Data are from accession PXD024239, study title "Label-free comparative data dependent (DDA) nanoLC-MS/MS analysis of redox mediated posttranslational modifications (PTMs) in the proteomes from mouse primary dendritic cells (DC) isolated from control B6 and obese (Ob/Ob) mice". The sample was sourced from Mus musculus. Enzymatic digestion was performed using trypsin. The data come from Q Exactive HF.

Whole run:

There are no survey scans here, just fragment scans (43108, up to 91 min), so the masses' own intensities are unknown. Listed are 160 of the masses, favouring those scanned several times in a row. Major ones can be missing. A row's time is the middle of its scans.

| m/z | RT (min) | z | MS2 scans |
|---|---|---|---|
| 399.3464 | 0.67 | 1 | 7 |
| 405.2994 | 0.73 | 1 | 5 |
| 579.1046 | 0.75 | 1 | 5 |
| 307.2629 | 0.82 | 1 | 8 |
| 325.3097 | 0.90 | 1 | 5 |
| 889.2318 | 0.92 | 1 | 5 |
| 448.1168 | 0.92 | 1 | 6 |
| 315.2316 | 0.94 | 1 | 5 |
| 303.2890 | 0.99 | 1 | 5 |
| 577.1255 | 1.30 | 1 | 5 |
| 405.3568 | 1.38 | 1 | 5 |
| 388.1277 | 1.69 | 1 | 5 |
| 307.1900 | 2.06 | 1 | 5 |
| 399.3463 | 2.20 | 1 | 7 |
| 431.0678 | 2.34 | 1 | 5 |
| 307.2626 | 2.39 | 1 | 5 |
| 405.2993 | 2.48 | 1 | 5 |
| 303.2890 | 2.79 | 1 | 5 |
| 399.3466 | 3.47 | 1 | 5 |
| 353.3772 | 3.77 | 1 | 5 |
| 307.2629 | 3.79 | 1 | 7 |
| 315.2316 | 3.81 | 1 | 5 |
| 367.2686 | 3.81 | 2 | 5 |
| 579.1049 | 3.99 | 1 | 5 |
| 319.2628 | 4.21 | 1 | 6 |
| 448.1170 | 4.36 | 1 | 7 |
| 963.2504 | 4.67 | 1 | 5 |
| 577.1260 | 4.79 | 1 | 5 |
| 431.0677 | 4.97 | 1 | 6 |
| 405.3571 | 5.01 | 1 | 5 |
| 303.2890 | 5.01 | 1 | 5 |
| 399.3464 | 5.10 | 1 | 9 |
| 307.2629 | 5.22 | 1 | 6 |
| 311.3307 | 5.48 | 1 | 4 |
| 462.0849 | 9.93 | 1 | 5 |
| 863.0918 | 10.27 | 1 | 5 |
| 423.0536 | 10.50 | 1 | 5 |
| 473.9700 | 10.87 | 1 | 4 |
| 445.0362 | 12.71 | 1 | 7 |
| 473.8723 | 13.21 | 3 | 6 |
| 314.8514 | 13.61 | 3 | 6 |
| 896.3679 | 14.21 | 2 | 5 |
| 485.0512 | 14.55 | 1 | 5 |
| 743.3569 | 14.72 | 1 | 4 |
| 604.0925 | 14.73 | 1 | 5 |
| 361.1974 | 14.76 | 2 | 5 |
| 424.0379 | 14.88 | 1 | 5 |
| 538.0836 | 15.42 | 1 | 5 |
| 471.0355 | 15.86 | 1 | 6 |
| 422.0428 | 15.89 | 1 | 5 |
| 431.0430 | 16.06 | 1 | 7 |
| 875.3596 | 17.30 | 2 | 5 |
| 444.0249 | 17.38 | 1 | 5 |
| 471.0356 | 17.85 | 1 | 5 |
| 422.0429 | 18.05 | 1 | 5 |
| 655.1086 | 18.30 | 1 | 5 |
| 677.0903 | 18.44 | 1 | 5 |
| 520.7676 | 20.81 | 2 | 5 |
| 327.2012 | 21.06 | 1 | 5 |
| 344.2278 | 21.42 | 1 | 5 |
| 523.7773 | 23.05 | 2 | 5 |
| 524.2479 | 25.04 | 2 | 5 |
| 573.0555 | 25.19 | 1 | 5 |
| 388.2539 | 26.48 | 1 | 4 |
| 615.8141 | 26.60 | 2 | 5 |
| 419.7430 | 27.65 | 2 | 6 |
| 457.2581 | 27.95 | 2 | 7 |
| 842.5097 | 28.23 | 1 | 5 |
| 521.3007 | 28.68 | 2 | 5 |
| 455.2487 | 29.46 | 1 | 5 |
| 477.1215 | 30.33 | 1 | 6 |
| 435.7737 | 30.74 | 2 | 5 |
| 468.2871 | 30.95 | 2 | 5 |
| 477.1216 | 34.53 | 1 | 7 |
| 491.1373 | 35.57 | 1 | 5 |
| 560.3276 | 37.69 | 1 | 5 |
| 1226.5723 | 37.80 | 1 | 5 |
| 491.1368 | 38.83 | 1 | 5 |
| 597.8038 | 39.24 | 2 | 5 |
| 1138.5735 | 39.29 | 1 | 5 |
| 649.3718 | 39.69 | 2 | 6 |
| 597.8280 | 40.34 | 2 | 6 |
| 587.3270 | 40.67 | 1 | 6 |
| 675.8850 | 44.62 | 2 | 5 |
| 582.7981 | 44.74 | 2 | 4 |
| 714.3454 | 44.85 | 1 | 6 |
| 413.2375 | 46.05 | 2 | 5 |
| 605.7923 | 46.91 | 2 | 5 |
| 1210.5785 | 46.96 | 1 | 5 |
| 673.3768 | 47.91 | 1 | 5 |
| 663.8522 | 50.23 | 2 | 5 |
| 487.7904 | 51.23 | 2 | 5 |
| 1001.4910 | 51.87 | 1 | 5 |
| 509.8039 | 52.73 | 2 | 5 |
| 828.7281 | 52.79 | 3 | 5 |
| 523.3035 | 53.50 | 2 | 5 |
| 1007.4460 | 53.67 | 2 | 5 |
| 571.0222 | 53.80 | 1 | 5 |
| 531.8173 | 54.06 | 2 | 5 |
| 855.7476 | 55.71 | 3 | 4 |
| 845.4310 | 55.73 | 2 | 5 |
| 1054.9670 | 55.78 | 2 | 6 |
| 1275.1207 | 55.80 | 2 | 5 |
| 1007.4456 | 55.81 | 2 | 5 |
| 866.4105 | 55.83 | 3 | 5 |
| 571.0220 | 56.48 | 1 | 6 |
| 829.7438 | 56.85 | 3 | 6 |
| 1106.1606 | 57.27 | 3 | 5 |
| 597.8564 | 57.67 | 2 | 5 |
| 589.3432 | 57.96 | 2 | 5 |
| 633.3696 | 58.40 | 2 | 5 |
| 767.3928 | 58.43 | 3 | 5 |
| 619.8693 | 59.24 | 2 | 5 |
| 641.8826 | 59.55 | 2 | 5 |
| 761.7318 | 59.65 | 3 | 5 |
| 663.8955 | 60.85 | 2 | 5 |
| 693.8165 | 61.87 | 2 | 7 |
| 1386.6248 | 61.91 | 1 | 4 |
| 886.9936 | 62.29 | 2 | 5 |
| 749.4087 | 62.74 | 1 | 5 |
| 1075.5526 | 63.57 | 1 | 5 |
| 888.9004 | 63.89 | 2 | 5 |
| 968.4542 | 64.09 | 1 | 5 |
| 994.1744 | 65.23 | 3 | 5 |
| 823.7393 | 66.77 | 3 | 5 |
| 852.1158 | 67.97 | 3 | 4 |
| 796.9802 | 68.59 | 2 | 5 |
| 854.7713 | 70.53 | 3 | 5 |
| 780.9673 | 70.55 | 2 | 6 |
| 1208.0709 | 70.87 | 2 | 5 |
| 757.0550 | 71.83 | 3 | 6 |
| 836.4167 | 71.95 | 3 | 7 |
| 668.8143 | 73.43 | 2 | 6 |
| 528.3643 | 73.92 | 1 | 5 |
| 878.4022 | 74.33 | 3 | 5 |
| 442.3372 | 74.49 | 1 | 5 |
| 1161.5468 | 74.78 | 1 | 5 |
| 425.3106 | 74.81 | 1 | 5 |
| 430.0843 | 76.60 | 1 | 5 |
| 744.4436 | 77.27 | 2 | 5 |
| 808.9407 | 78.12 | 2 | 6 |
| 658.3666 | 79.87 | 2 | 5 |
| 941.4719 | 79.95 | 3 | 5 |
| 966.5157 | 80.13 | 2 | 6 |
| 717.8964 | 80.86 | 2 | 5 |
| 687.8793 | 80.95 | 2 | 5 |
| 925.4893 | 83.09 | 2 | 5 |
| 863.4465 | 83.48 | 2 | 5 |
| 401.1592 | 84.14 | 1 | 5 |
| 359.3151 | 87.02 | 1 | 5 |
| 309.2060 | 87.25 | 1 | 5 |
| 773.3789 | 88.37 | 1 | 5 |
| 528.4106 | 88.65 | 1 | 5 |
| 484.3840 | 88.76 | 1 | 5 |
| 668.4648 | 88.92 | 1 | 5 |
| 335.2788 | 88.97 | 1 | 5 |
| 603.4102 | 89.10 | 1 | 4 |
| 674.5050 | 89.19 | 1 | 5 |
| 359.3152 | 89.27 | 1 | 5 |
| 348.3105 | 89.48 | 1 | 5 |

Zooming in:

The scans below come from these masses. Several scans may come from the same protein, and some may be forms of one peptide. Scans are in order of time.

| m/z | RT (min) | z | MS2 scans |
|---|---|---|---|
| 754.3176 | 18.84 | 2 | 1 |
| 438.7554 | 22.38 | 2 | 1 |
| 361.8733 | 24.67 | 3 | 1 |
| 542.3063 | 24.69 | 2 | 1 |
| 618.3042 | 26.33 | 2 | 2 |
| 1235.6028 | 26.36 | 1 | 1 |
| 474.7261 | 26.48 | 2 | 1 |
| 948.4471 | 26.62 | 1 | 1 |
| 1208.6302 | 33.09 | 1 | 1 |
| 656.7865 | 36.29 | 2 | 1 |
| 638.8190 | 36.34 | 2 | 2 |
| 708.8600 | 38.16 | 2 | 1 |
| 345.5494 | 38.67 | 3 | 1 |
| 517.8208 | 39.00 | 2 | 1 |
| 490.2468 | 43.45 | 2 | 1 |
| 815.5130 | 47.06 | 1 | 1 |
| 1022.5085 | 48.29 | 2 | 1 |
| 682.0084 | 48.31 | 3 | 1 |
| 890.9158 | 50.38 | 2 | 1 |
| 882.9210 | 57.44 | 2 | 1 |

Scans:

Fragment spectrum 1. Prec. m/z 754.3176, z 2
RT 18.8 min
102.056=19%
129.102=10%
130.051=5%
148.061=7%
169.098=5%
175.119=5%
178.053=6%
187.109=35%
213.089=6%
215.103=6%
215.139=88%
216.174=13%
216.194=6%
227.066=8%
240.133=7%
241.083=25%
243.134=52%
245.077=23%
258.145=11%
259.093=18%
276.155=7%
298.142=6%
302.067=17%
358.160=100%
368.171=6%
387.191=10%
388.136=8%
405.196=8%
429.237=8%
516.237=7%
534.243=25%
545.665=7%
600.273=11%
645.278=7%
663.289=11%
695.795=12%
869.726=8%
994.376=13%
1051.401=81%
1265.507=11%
Sequence: IEDVGSDEEEEEK (confidence 0.99)
Peak annotations: 358.160 = b3 | 215.139 = a2 | 1051.401 = y9 | 243.134 = b2 | 187.109 = int DV-CO | 241.083 = int EE-H2O | 534.243 = y4 | 245.077 = int ED | 102.056 = imm. E | 259.093 = int EE | 994.376 = y8 | 663.289 = y5 | 1265.507 = y11 | 258.145 = y2-H2O | 387.191 = y3-H2O | 129.102 = y1-H2O | 388.136 = int EEE | 227.066 = int ED-H2O | 405.196 = y3 | 645.278 = y5-H2O | 276.155 = y2 | 516.237 = y4-H2O | 215.103 = int DV

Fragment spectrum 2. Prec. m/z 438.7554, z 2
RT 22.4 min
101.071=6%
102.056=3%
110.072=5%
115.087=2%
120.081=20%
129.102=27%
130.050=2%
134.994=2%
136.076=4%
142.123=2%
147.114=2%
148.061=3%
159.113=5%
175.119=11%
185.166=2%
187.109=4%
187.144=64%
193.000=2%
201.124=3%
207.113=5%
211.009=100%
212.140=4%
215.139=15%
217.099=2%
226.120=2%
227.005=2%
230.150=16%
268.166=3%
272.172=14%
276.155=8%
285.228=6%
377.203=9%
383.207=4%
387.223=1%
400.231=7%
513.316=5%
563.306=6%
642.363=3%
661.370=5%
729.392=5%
Sequence: TLVSVTKE (confidence 0.75); something else (confidence 0.25)
Peak annotations: 187.144 = a2 | 215.139 = b2 | 377.203 = y3 | 276.155 = y2 | 563.306 = y5 | 148.061 = y1 | 102.056 = imm. E | 130.050 = y1-H2O | 387.223 = int VSVT

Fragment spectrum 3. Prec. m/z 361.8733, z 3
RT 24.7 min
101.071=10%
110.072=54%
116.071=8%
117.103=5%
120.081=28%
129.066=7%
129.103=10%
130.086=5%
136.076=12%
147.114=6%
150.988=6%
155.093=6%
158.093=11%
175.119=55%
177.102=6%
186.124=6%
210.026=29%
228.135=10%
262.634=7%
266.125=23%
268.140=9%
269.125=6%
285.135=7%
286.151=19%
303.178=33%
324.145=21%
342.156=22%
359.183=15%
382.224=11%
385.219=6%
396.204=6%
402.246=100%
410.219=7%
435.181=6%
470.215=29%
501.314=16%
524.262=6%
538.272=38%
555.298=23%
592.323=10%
Sequence: GFHQLVVQR (confidence 0.99)
Peak annotations: 402.246 = y3 | 175.119 = y1 | 110.072 = imm. H | 303.178 = y2 | 470.215 = b4 | 120.081 = imm. F | 266.125 = int HQ | 342.156 = b3 | 324.145 = b3-H2O | 286.151 = y2-NH3 | 501.314 = y4 | 158.093 = y1-NH3 | 101.071 = imm. Q | 228.135 = int VQ | 285.135 = int FH | 385.219 = y3-NH3 | 177.102 = a2

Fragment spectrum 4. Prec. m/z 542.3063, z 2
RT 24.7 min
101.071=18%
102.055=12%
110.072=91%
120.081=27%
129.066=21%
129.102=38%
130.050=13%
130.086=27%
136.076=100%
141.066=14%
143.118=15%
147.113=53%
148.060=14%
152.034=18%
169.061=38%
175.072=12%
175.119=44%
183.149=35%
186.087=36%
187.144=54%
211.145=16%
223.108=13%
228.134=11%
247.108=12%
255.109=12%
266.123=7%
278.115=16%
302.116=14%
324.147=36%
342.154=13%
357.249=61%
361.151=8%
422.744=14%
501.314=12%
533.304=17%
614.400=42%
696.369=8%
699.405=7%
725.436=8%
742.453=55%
The same neutral mass as scan 3, at another charge and at about the same time. Recurring here: that scan's b3, y1 and y4.
Sequence: GFHQLVVQR (confidence 0.98)
Peak annotations: 110.072 = imm. H | 742.453 = y6 | 175.119 = y1 | 614.400 = y5 | 324.147 = b3-H2O | 120.081 = imm. F | 101.071 = imm. Q | 533.304 = parent-H2O 2+ | 342.154 = b3 | 501.314 = y4 | 725.436 = y6-NH3

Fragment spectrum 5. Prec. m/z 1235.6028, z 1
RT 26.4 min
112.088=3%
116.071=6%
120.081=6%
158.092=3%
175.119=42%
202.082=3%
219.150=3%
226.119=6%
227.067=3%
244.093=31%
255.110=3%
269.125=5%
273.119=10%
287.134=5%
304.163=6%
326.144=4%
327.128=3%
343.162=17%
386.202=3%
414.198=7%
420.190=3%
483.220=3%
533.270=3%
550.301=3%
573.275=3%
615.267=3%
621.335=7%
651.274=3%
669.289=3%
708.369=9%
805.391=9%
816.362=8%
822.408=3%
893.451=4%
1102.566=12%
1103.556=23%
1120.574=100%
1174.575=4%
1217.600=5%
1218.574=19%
Sequence: DQVANSAFVER (confidence 0.99)
Peak annotations: 1120.574 = y10 | 175.119 = y1 | 244.093 = b2 | 1103.556 = y10-NH3 | 1218.574 = parent-NH3 | 343.162 = b3 | 1102.566 = y10-H2O | 273.119 = int ANS | 805.391 = y7-NH3 | 708.369 = y6 | 816.362 = b8-NH3 | 621.335 = y5 | 414.198 = b4 | 120.081 = imm. F | 304.163 = y2 | 1217.600 = parent-H2O | 893.451 = y8 | 550.301 = y4 | 420.190 = int NSAF | 669.289 = b7-NH3 | 255.110 = int ANS-H2O | 615.267 = b6 | 112.088 = imm. R-NH3 | 202.082 = int NS | 386.202 = a4 | 822.408 = y7

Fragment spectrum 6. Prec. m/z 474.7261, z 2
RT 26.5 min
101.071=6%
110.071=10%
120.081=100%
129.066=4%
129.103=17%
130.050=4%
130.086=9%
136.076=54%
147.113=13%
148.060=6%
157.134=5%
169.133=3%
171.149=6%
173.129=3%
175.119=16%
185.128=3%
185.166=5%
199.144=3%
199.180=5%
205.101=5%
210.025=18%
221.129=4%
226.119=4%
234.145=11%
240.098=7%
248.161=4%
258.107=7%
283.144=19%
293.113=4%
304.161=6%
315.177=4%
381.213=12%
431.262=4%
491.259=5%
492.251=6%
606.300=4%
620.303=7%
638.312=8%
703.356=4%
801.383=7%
Sequence: FYEQFSK (confidence 0.98)
Peak annotations: 120.081 = imm. F | 136.076 = imm. Y | 283.144 = a2 | 129.103 = y1-H2O | 147.113 = y1 | 381.213 = y3 | 234.145 = y2 | 130.086 = y1-NH3 | 638.312 = y5 | 240.098 = int EQ-H2O | 258.107 = int EQ | 801.383 = y6 | 620.303 = y5-H2O | 492.251 = y4-NH3 | 101.071 = imm. Q | 491.259 = y4-H2O | 293.113 = int YE

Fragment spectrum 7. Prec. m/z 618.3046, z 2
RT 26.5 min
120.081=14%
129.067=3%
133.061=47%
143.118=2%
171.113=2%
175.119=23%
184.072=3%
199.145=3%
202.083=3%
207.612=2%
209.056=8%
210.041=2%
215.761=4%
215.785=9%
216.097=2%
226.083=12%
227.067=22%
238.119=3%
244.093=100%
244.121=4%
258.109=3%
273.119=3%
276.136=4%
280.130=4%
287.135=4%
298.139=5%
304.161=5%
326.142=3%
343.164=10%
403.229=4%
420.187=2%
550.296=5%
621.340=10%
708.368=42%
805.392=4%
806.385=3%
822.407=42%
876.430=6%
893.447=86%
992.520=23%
The same neutral mass as scan 5, in a different charge state and at about the same time. Recurring here: scan 5's b3, y1, y2, y4, y5, y6, y7 and y8.
Sequence: DQVANSAFVER (confidence 0.99)
Peak annotations: 244.093 = b2 | 893.447 = y8 | 708.368 = y6 | 822.407 = y7 | 992.520 = y9 | 175.119 = y1 | 227.067 = b2-NH3 | 120.081 = imm. F | 226.083 = b2-H2O | 621.340 = y5 | 343.164 = b3 | 876.430 = y8-NH3 | 304.161 = y2 | 550.296 = y4 | 805.392 = y7-NH3 | 403.229 = y3 | 287.135 = y2-NH3 | 273.119 = int ANS | 184.072 = int NS-H2O | 202.083 = int NS | 171.113 = int VA | 420.187 = int NSAF | 216.097 = a2 | 143.118 = int VA-CO

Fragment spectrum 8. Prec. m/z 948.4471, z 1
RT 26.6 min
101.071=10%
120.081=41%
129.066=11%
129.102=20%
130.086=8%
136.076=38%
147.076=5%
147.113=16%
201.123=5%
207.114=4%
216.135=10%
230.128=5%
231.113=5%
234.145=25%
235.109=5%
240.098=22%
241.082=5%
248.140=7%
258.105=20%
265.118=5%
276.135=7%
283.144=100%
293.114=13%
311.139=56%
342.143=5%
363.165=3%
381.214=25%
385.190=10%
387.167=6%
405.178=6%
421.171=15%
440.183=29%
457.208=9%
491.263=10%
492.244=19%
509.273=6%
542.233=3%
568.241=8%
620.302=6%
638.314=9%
The same neutral mass as scan 6, in a different charge state and at about the same time. The peaks in common include scan 6's y1, y2, y3 and y5.
Sequence: FYEQFSK (confidence 0.99)
Peak annotations: 283.144 = a2 | 311.139 = b2 | 120.081 = imm. F | 136.076 = imm. Y | 440.183 = b3 | 234.145 = y2 | 381.214 = y3 | 129.102 = y1-H2O | 492.244 = y4-NH3 | 147.113 = y1 | 421.171 = int YEQ | 293.114 = int YE | 216.135 = y2-H2O | 491.263 = y4-H2O | 101.071 = imm. Q | 638.314 = y5 | 568.241 = b4 | 248.140 = int QF-CO | 276.135 = int QF | 620.302 = y5-H2O | 387.167 = int EQF-H2O | 405.178 = int EQF | 509.273 = y4 | 235.109 = int FS | 265.118 = int YE-CO | 207.114 = int FS-CO | 363.165 = int QFS

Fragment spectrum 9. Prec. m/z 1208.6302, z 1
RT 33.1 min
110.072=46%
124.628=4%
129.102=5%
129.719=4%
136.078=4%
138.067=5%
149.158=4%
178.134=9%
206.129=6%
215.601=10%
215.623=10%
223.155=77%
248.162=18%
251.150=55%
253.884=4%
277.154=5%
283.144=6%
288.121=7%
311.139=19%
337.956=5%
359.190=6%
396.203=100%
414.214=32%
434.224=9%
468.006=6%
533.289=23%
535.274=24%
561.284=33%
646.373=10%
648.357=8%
Sequence: HIYFITGETK (confidence 0.99)
Peak annotations: 223.155 = a2 | 251.150 = b2 | 110.072 = imm. H | 561.284 = b4 | 414.214 = b3 | 535.274 = y5 | 533.289 = a4 | 311.139 = int YF | 248.162 = y2 | 434.224 = y4 | 648.357 = y6 | 288.121 = int TGE | 283.144 = int YF-CO | 359.190 = y3-H2O | 277.154 = int IY | 129.102 = y1-H2O | 136.078 = imm. Y

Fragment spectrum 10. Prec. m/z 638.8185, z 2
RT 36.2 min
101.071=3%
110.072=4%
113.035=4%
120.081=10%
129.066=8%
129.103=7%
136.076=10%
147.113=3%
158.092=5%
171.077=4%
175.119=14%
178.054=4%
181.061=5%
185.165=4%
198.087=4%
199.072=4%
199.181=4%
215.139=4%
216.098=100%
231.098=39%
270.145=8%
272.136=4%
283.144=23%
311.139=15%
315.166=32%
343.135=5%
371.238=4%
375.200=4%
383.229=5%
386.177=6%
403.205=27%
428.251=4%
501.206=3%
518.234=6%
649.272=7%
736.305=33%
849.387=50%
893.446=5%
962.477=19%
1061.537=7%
Sequence: QSVLMVEEWR (confidence 0.90)
Peak annotations: 216.098 = b2 | 849.387 = y6 | 315.166 = b3 | 962.477 = y7 | 175.119 = y1 | 1061.537 = y8 | 158.092 = y1-NH3 | 199.072 = b2-NH3 | 428.251 = b4 | 198.087 = b2-H2O | 101.071 = a1

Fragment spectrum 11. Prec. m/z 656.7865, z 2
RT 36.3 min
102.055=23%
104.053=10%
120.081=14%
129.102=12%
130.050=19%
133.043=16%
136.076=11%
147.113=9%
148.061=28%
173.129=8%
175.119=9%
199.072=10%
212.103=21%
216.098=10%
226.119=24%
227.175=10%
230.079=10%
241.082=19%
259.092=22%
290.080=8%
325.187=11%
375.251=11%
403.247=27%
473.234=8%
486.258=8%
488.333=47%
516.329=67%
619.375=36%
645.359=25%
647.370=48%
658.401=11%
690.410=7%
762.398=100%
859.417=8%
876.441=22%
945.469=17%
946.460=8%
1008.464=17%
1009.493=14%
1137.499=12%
Sequence: RVFIMDNC[Carbamidomethyl]EE (confidence 0.99)
Peak annotations: 762.398 = b6 | 516.329 = b4 | 647.370 = b5 | 488.333 = a4 | 619.375 = a5 | 148.061 = y1 | 403.247 = b3 | 102.055 = imm. E | 259.092 = y2-H2O | 876.441 = b7 | 130.050 = y1-H2O | 133.043 = imm. C(cam) | 120.081 = imm. F | 375.251 = a3 | 230.079 = int DN | 104.053 = imm. M | 859.417 = b7-NH3 | 290.080 = int C[Carbamidomethyl]E

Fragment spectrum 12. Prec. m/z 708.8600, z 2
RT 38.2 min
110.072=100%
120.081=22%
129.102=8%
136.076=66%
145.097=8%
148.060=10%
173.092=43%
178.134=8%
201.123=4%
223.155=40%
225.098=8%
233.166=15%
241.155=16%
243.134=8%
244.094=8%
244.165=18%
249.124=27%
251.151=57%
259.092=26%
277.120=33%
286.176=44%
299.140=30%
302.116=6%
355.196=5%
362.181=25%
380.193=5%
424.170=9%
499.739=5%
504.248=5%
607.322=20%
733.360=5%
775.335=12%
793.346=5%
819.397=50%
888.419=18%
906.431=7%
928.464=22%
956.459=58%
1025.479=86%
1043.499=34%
Sequence: HLEINPDHSIIE (confidence 0.99)
Peak annotations: 110.072 = imm. H | 1025.479 = b9-H2O | 956.459 = b8 | 251.151 = b2 | 819.397 = b7 | 223.155 = a2 | 1043.499 = b9 | 362.181 = b3-H2O | 928.464 = a8 | 607.322 = b5 | 148.060 = y1 | 225.098 = int HS | 243.134 = y2-H2O | 906.431 = y8-H2O | 380.193 = b3 | 201.123 = int SI

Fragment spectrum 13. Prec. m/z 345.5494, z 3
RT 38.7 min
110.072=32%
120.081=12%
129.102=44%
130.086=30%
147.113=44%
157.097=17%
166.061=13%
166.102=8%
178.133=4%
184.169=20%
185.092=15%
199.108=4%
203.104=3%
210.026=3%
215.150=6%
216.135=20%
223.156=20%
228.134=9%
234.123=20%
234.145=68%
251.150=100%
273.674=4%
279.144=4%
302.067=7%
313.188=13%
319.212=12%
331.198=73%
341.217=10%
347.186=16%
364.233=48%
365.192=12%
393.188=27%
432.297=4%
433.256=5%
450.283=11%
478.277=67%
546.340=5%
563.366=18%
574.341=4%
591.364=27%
Sequence: LHINLIPSK (confidence 0.99)
Peak annotations: 251.150 = b2 | 331.198 = y3 | 234.145 = y2 | 478.277 = b4 | 364.233 = b3 | 129.102 = y1-H2O | 147.113 = y1 | 110.072 = imm. H | 130.086 = y1-NH3 | 591.364 = b5 | 223.156 = a2 | 216.135 = y2-H2O | 563.366 = a5 | 157.097 = y3-H2O 2+ | 185.092 = int PS | 313.188 = y3-H2O | 365.192 = int HIN | 450.283 = a4 | 341.217 = int INL | 228.134 = int IN | 166.102 = y3 2+

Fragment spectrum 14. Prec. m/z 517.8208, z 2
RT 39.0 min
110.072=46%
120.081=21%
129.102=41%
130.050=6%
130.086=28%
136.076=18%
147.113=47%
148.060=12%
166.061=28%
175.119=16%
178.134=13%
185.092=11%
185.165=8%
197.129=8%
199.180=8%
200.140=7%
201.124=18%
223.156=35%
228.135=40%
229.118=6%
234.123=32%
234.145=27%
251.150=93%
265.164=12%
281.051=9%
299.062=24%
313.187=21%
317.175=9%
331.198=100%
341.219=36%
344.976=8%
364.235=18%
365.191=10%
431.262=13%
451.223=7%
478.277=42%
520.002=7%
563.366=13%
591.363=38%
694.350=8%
Same neutral mass as scan 13, at another charge and at about the same time. The peaks in common include scan 13's b2, b3, b4, b5, y1, y2 and y3.
Sequence: LHINLIPSK (confidence 0.99)
Peak annotations: 331.198 = y3 | 251.150 = b2 | 147.113 = y1 | 110.072 = imm. H | 478.277 = b4 | 129.102 = y1-H2O | 228.135 = int IN | 591.363 = b5 | 341.219 = int INL | 223.156 = a2 | 130.086 = y1-NH3 | 234.145 = y2 | 313.187 = y3-H2O | 364.235 = b3 | 563.366 = a5 | 185.092 = int PS | 365.191 = int HIN | 200.140 = int IN-CO

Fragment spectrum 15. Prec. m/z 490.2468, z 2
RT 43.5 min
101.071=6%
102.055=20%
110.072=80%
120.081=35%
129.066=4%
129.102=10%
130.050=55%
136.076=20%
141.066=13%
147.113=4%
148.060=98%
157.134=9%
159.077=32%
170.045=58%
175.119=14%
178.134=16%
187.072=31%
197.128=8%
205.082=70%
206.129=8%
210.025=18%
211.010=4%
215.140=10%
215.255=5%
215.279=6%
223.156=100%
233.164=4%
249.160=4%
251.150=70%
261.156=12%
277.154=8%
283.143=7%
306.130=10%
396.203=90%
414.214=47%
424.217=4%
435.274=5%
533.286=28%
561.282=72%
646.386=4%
Compared with scan 9, the neutral mass is about 229.14 Da lighter. The peaks in common include that scan's b2, b3 and b4. Shifted by that mass: scan 9's y4 to 205.082 (y2 here), y5 to 306.130 (y3 here).
Sequence: HIYFITGE (confidence 0.99)
Peak annotations: 223.156 = a2 | 148.060 = y1 | 396.203 = b3-H2O | 110.072 = imm. H | 561.282 = b4 | 251.150 = b2 | 205.082 = y2 | 130.050 = y1-H2O | 414.214 = b3 | 120.081 = imm. F | 159.077 = int TG | 187.072 = y2-H2O | 533.286 = a4 | 102.055 = imm. E | 136.076 = imm. Y | 141.066 = int TG-H2O | 215.140 = int IT | 306.130 = y3 | 277.154 = int IY | 197.128 = int IT-H2O | 249.160 = int IY-CO

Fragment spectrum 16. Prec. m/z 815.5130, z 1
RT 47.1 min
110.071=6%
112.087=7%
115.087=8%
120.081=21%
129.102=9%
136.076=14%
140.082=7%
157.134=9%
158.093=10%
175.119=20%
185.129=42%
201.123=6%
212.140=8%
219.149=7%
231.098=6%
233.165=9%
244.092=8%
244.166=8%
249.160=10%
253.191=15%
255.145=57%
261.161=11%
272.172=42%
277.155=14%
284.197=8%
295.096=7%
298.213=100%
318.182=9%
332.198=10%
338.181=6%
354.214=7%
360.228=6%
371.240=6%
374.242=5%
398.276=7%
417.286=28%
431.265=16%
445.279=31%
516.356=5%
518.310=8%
Sequence: ALLFVPR (confidence 0.95)
Peak annotations: 298.213 = b3 | 185.129 = b2 | 272.172 = y2 | 445.279 = b4 | 417.286 = a4 | 120.081 = imm. F | 175.119 = y1 | 261.161 = int LF | 233.165 = int LF-CO | 157.134 = a2 | 518.310 = y4 | 112.087 = imm. R-NH3 | 360.228 = int LFV | 371.240 = y3 | 374.242 = int LLF

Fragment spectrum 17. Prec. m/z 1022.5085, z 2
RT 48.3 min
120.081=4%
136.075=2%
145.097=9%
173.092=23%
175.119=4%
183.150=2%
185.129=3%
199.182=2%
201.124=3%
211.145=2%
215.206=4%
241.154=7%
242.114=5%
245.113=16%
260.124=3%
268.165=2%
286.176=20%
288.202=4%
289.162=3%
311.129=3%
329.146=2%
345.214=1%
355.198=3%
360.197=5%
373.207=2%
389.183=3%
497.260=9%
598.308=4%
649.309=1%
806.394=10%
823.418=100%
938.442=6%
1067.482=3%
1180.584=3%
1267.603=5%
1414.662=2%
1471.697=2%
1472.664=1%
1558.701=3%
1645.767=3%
Sequence: TALLSSGFSLEDPQTHANR (confidence 0.99)
Peak annotations: 823.418 = y7 | 173.092 = b2 | 286.176 = b3 | 806.394 = y7-NH3 | 145.097 = a2 | 497.260 = y4 | 938.442 = y8 | 1267.603 = y11 | 360.197 = y3 | 120.081 = imm. F | 175.119 = y1 | 598.308 = y5 | 201.124 = int LS | 1067.482 = y9 | 1558.701 = y14 | 289.162 = y2 | 1180.584 = y10 | 1645.767 = y15 | 185.129 = int AL | 268.165 = b3-H2O | 1471.697 = y13 | 1414.662 = y12 | 649.309 = int PQTHAN

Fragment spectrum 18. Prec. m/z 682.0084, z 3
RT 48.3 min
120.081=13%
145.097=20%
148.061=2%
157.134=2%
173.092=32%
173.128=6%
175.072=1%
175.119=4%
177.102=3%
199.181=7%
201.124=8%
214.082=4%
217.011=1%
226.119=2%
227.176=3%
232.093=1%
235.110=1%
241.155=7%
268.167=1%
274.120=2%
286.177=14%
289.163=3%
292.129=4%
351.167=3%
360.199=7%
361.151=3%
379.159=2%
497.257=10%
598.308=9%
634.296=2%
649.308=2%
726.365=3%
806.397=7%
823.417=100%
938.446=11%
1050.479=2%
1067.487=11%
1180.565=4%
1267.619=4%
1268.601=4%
Same neutral mass as scan 17, at another charge and at about the same time. The peaks in common include scan 17's y2, y3, y4, y5, y7, y8, y9 and y10.
Sequence: TALLSSGFSLEDPQTHANR (confidence 0.99)
Peak annotations: 823.417 = y7 | 173.092 = b2 | 145.097 = a2 | 286.177 = b3 | 120.081 = imm. F | 1067.487 = y9 | 938.446 = y8 | 497.257 = y4 | 598.308 = y5 | 201.124 = int LS | 199.181 = int LL-CO | 806.397 = y7-NH3 | 360.199 = y3 | 173.128 = int LS-CO | 214.082 = int SSG-H2O | 1180.565 = y10 | 292.129 = int SGF | 175.119 = y1 | 289.163 = y2 | 227.176 = int LL | 726.365 = y6 | 274.120 = int SGF-H2O | 649.308 = int PQTHAN | 226.119 = int PQ | 379.159 = int SSGF | 175.072 = int SS | 232.093 = int SSG | 268.167 = b3-H2O | 235.110 = int FS

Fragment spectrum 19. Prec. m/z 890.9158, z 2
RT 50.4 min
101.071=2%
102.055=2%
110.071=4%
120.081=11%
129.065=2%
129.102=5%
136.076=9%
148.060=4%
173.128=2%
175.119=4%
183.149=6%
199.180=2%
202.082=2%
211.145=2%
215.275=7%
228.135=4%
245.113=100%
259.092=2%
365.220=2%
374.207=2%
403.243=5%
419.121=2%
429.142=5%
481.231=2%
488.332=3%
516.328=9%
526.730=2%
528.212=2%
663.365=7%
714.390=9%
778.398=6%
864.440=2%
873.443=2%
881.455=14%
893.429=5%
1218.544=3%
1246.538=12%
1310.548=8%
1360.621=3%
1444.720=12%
Compared with scan 11, the neutral mass is about 468.26 Da heavier. The peaks in common include that scan's b3, b4 and y1.
Sequence: RVFIM[Oxidation]DNC[Carbamidomethyl]EELIPE (confidence 0.99)
Peak annotations: 245.113 = y2 | 120.081 = imm. F | 714.390 = b6-CH4SO | 516.328 = b4 | 1310.548 = b10 | 663.365 = b5 | 778.398 = b6 | 183.149 = int IP-CO | 403.243 = b3 | 148.060 = y1 | 488.332 = a4 | 211.145 = int IP | 102.055 = imm. E | 419.121 = int C[Carbamidomethyl]EE | 259.092 = int EE | 526.730 = b8 2+

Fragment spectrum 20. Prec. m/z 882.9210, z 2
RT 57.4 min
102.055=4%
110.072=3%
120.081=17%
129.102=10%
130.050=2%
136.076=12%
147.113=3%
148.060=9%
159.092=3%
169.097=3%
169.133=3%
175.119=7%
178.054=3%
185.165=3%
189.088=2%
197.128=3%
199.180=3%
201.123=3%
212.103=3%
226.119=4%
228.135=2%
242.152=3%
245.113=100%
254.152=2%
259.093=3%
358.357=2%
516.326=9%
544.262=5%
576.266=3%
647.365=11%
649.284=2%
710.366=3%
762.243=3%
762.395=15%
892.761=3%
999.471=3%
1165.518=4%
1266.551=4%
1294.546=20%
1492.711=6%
Compared with scan 19, this peptide measures about 15.99 Da lighter. The peaks in common include that scan's b4, y1 and y2. Moved by the same mass: scan 19's b5 to 647.365, b6 to 762.395, b10 to 1294.546.
Sequence: RVFIMDNC[Carbamidomethyl]EELIPE (confidence 0.99)
Peak annotations: 245.113 = y2 | 1294.546 = b10 | 120.081 = imm. F | 762.395 = b6 | 647.365 = b5 | 148.060 = y1 | 516.326 = b4 | 1165.518 = b9 | 1266.551 = a10 | 102.055 = imm. E | 259.093 = int EE | 130.050 = y1-H2O

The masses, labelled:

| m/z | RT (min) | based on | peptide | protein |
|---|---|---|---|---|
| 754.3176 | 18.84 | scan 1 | IEDVGSDEEEEEK | Hsp90aa1 |
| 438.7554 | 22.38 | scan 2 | TLVSVTKE (uncertain) | Hsp90aa1, if the peptide is right |
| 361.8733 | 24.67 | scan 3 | GFHQLVVQR | Mogs |
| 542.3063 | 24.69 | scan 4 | GFHQLVVQR | Mogs |
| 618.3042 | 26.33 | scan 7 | DQVANSAFVER | Hsp90aa1 |
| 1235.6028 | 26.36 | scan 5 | DQVANSAFVER | Hsp90aa1 |
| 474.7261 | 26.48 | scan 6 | FYEQFSK | Hsp90aa1 |
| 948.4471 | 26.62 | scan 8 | FYEQFSK | Hsp90aa1 |
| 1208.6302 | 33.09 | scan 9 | HIYFITGETK | Hsp90aa1 |
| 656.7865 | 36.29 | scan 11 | RVFIMDNC[Carbamidomethyl]EE | Hsp90aa1 |
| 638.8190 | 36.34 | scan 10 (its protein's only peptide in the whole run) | QSVLMVEEWR | Calhm3 (rests on one peptide) |
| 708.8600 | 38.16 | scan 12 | HLEINPDHSIIE | Hsp90aa1 |
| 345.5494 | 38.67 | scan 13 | LHINLIPSK | Hsp90aa1 |
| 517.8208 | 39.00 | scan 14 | LHINLIPSK | Hsp90aa1 |
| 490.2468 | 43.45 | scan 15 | HIYFITGE | Hsp90aa1 |
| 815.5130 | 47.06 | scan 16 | ALLFVPR | Hsp90aa1 |
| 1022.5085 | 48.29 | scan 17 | TALLSSGFSLEDPQTHANR | Hsp90aa1 |
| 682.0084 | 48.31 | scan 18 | TALLSSGFSLEDPQTHANR | Hsp90aa1 |
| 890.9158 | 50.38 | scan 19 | RVFIM[Oxidation]DNC[Carbamidomethyl]EELIPE | Hsp90aa1 |
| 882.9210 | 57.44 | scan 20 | RVFIMDNC[Carbamidomethyl]EELIPE | Hsp90aa1 |

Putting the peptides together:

- Scans 1, 5, 6, 7, 8, 9, 11, 12, 13, 14, 15, 16, 17, 18, 19 and 20: 11 peptides of Heat shock protein HSP 90-alpha (Hsp90aa1, P07901). These scans cover residues 76-84, 258-270, 340-346, 368-381, 438-444, 491-511, 634-645 and 670-688 of its 733 residues. Scan 2 may belong here too.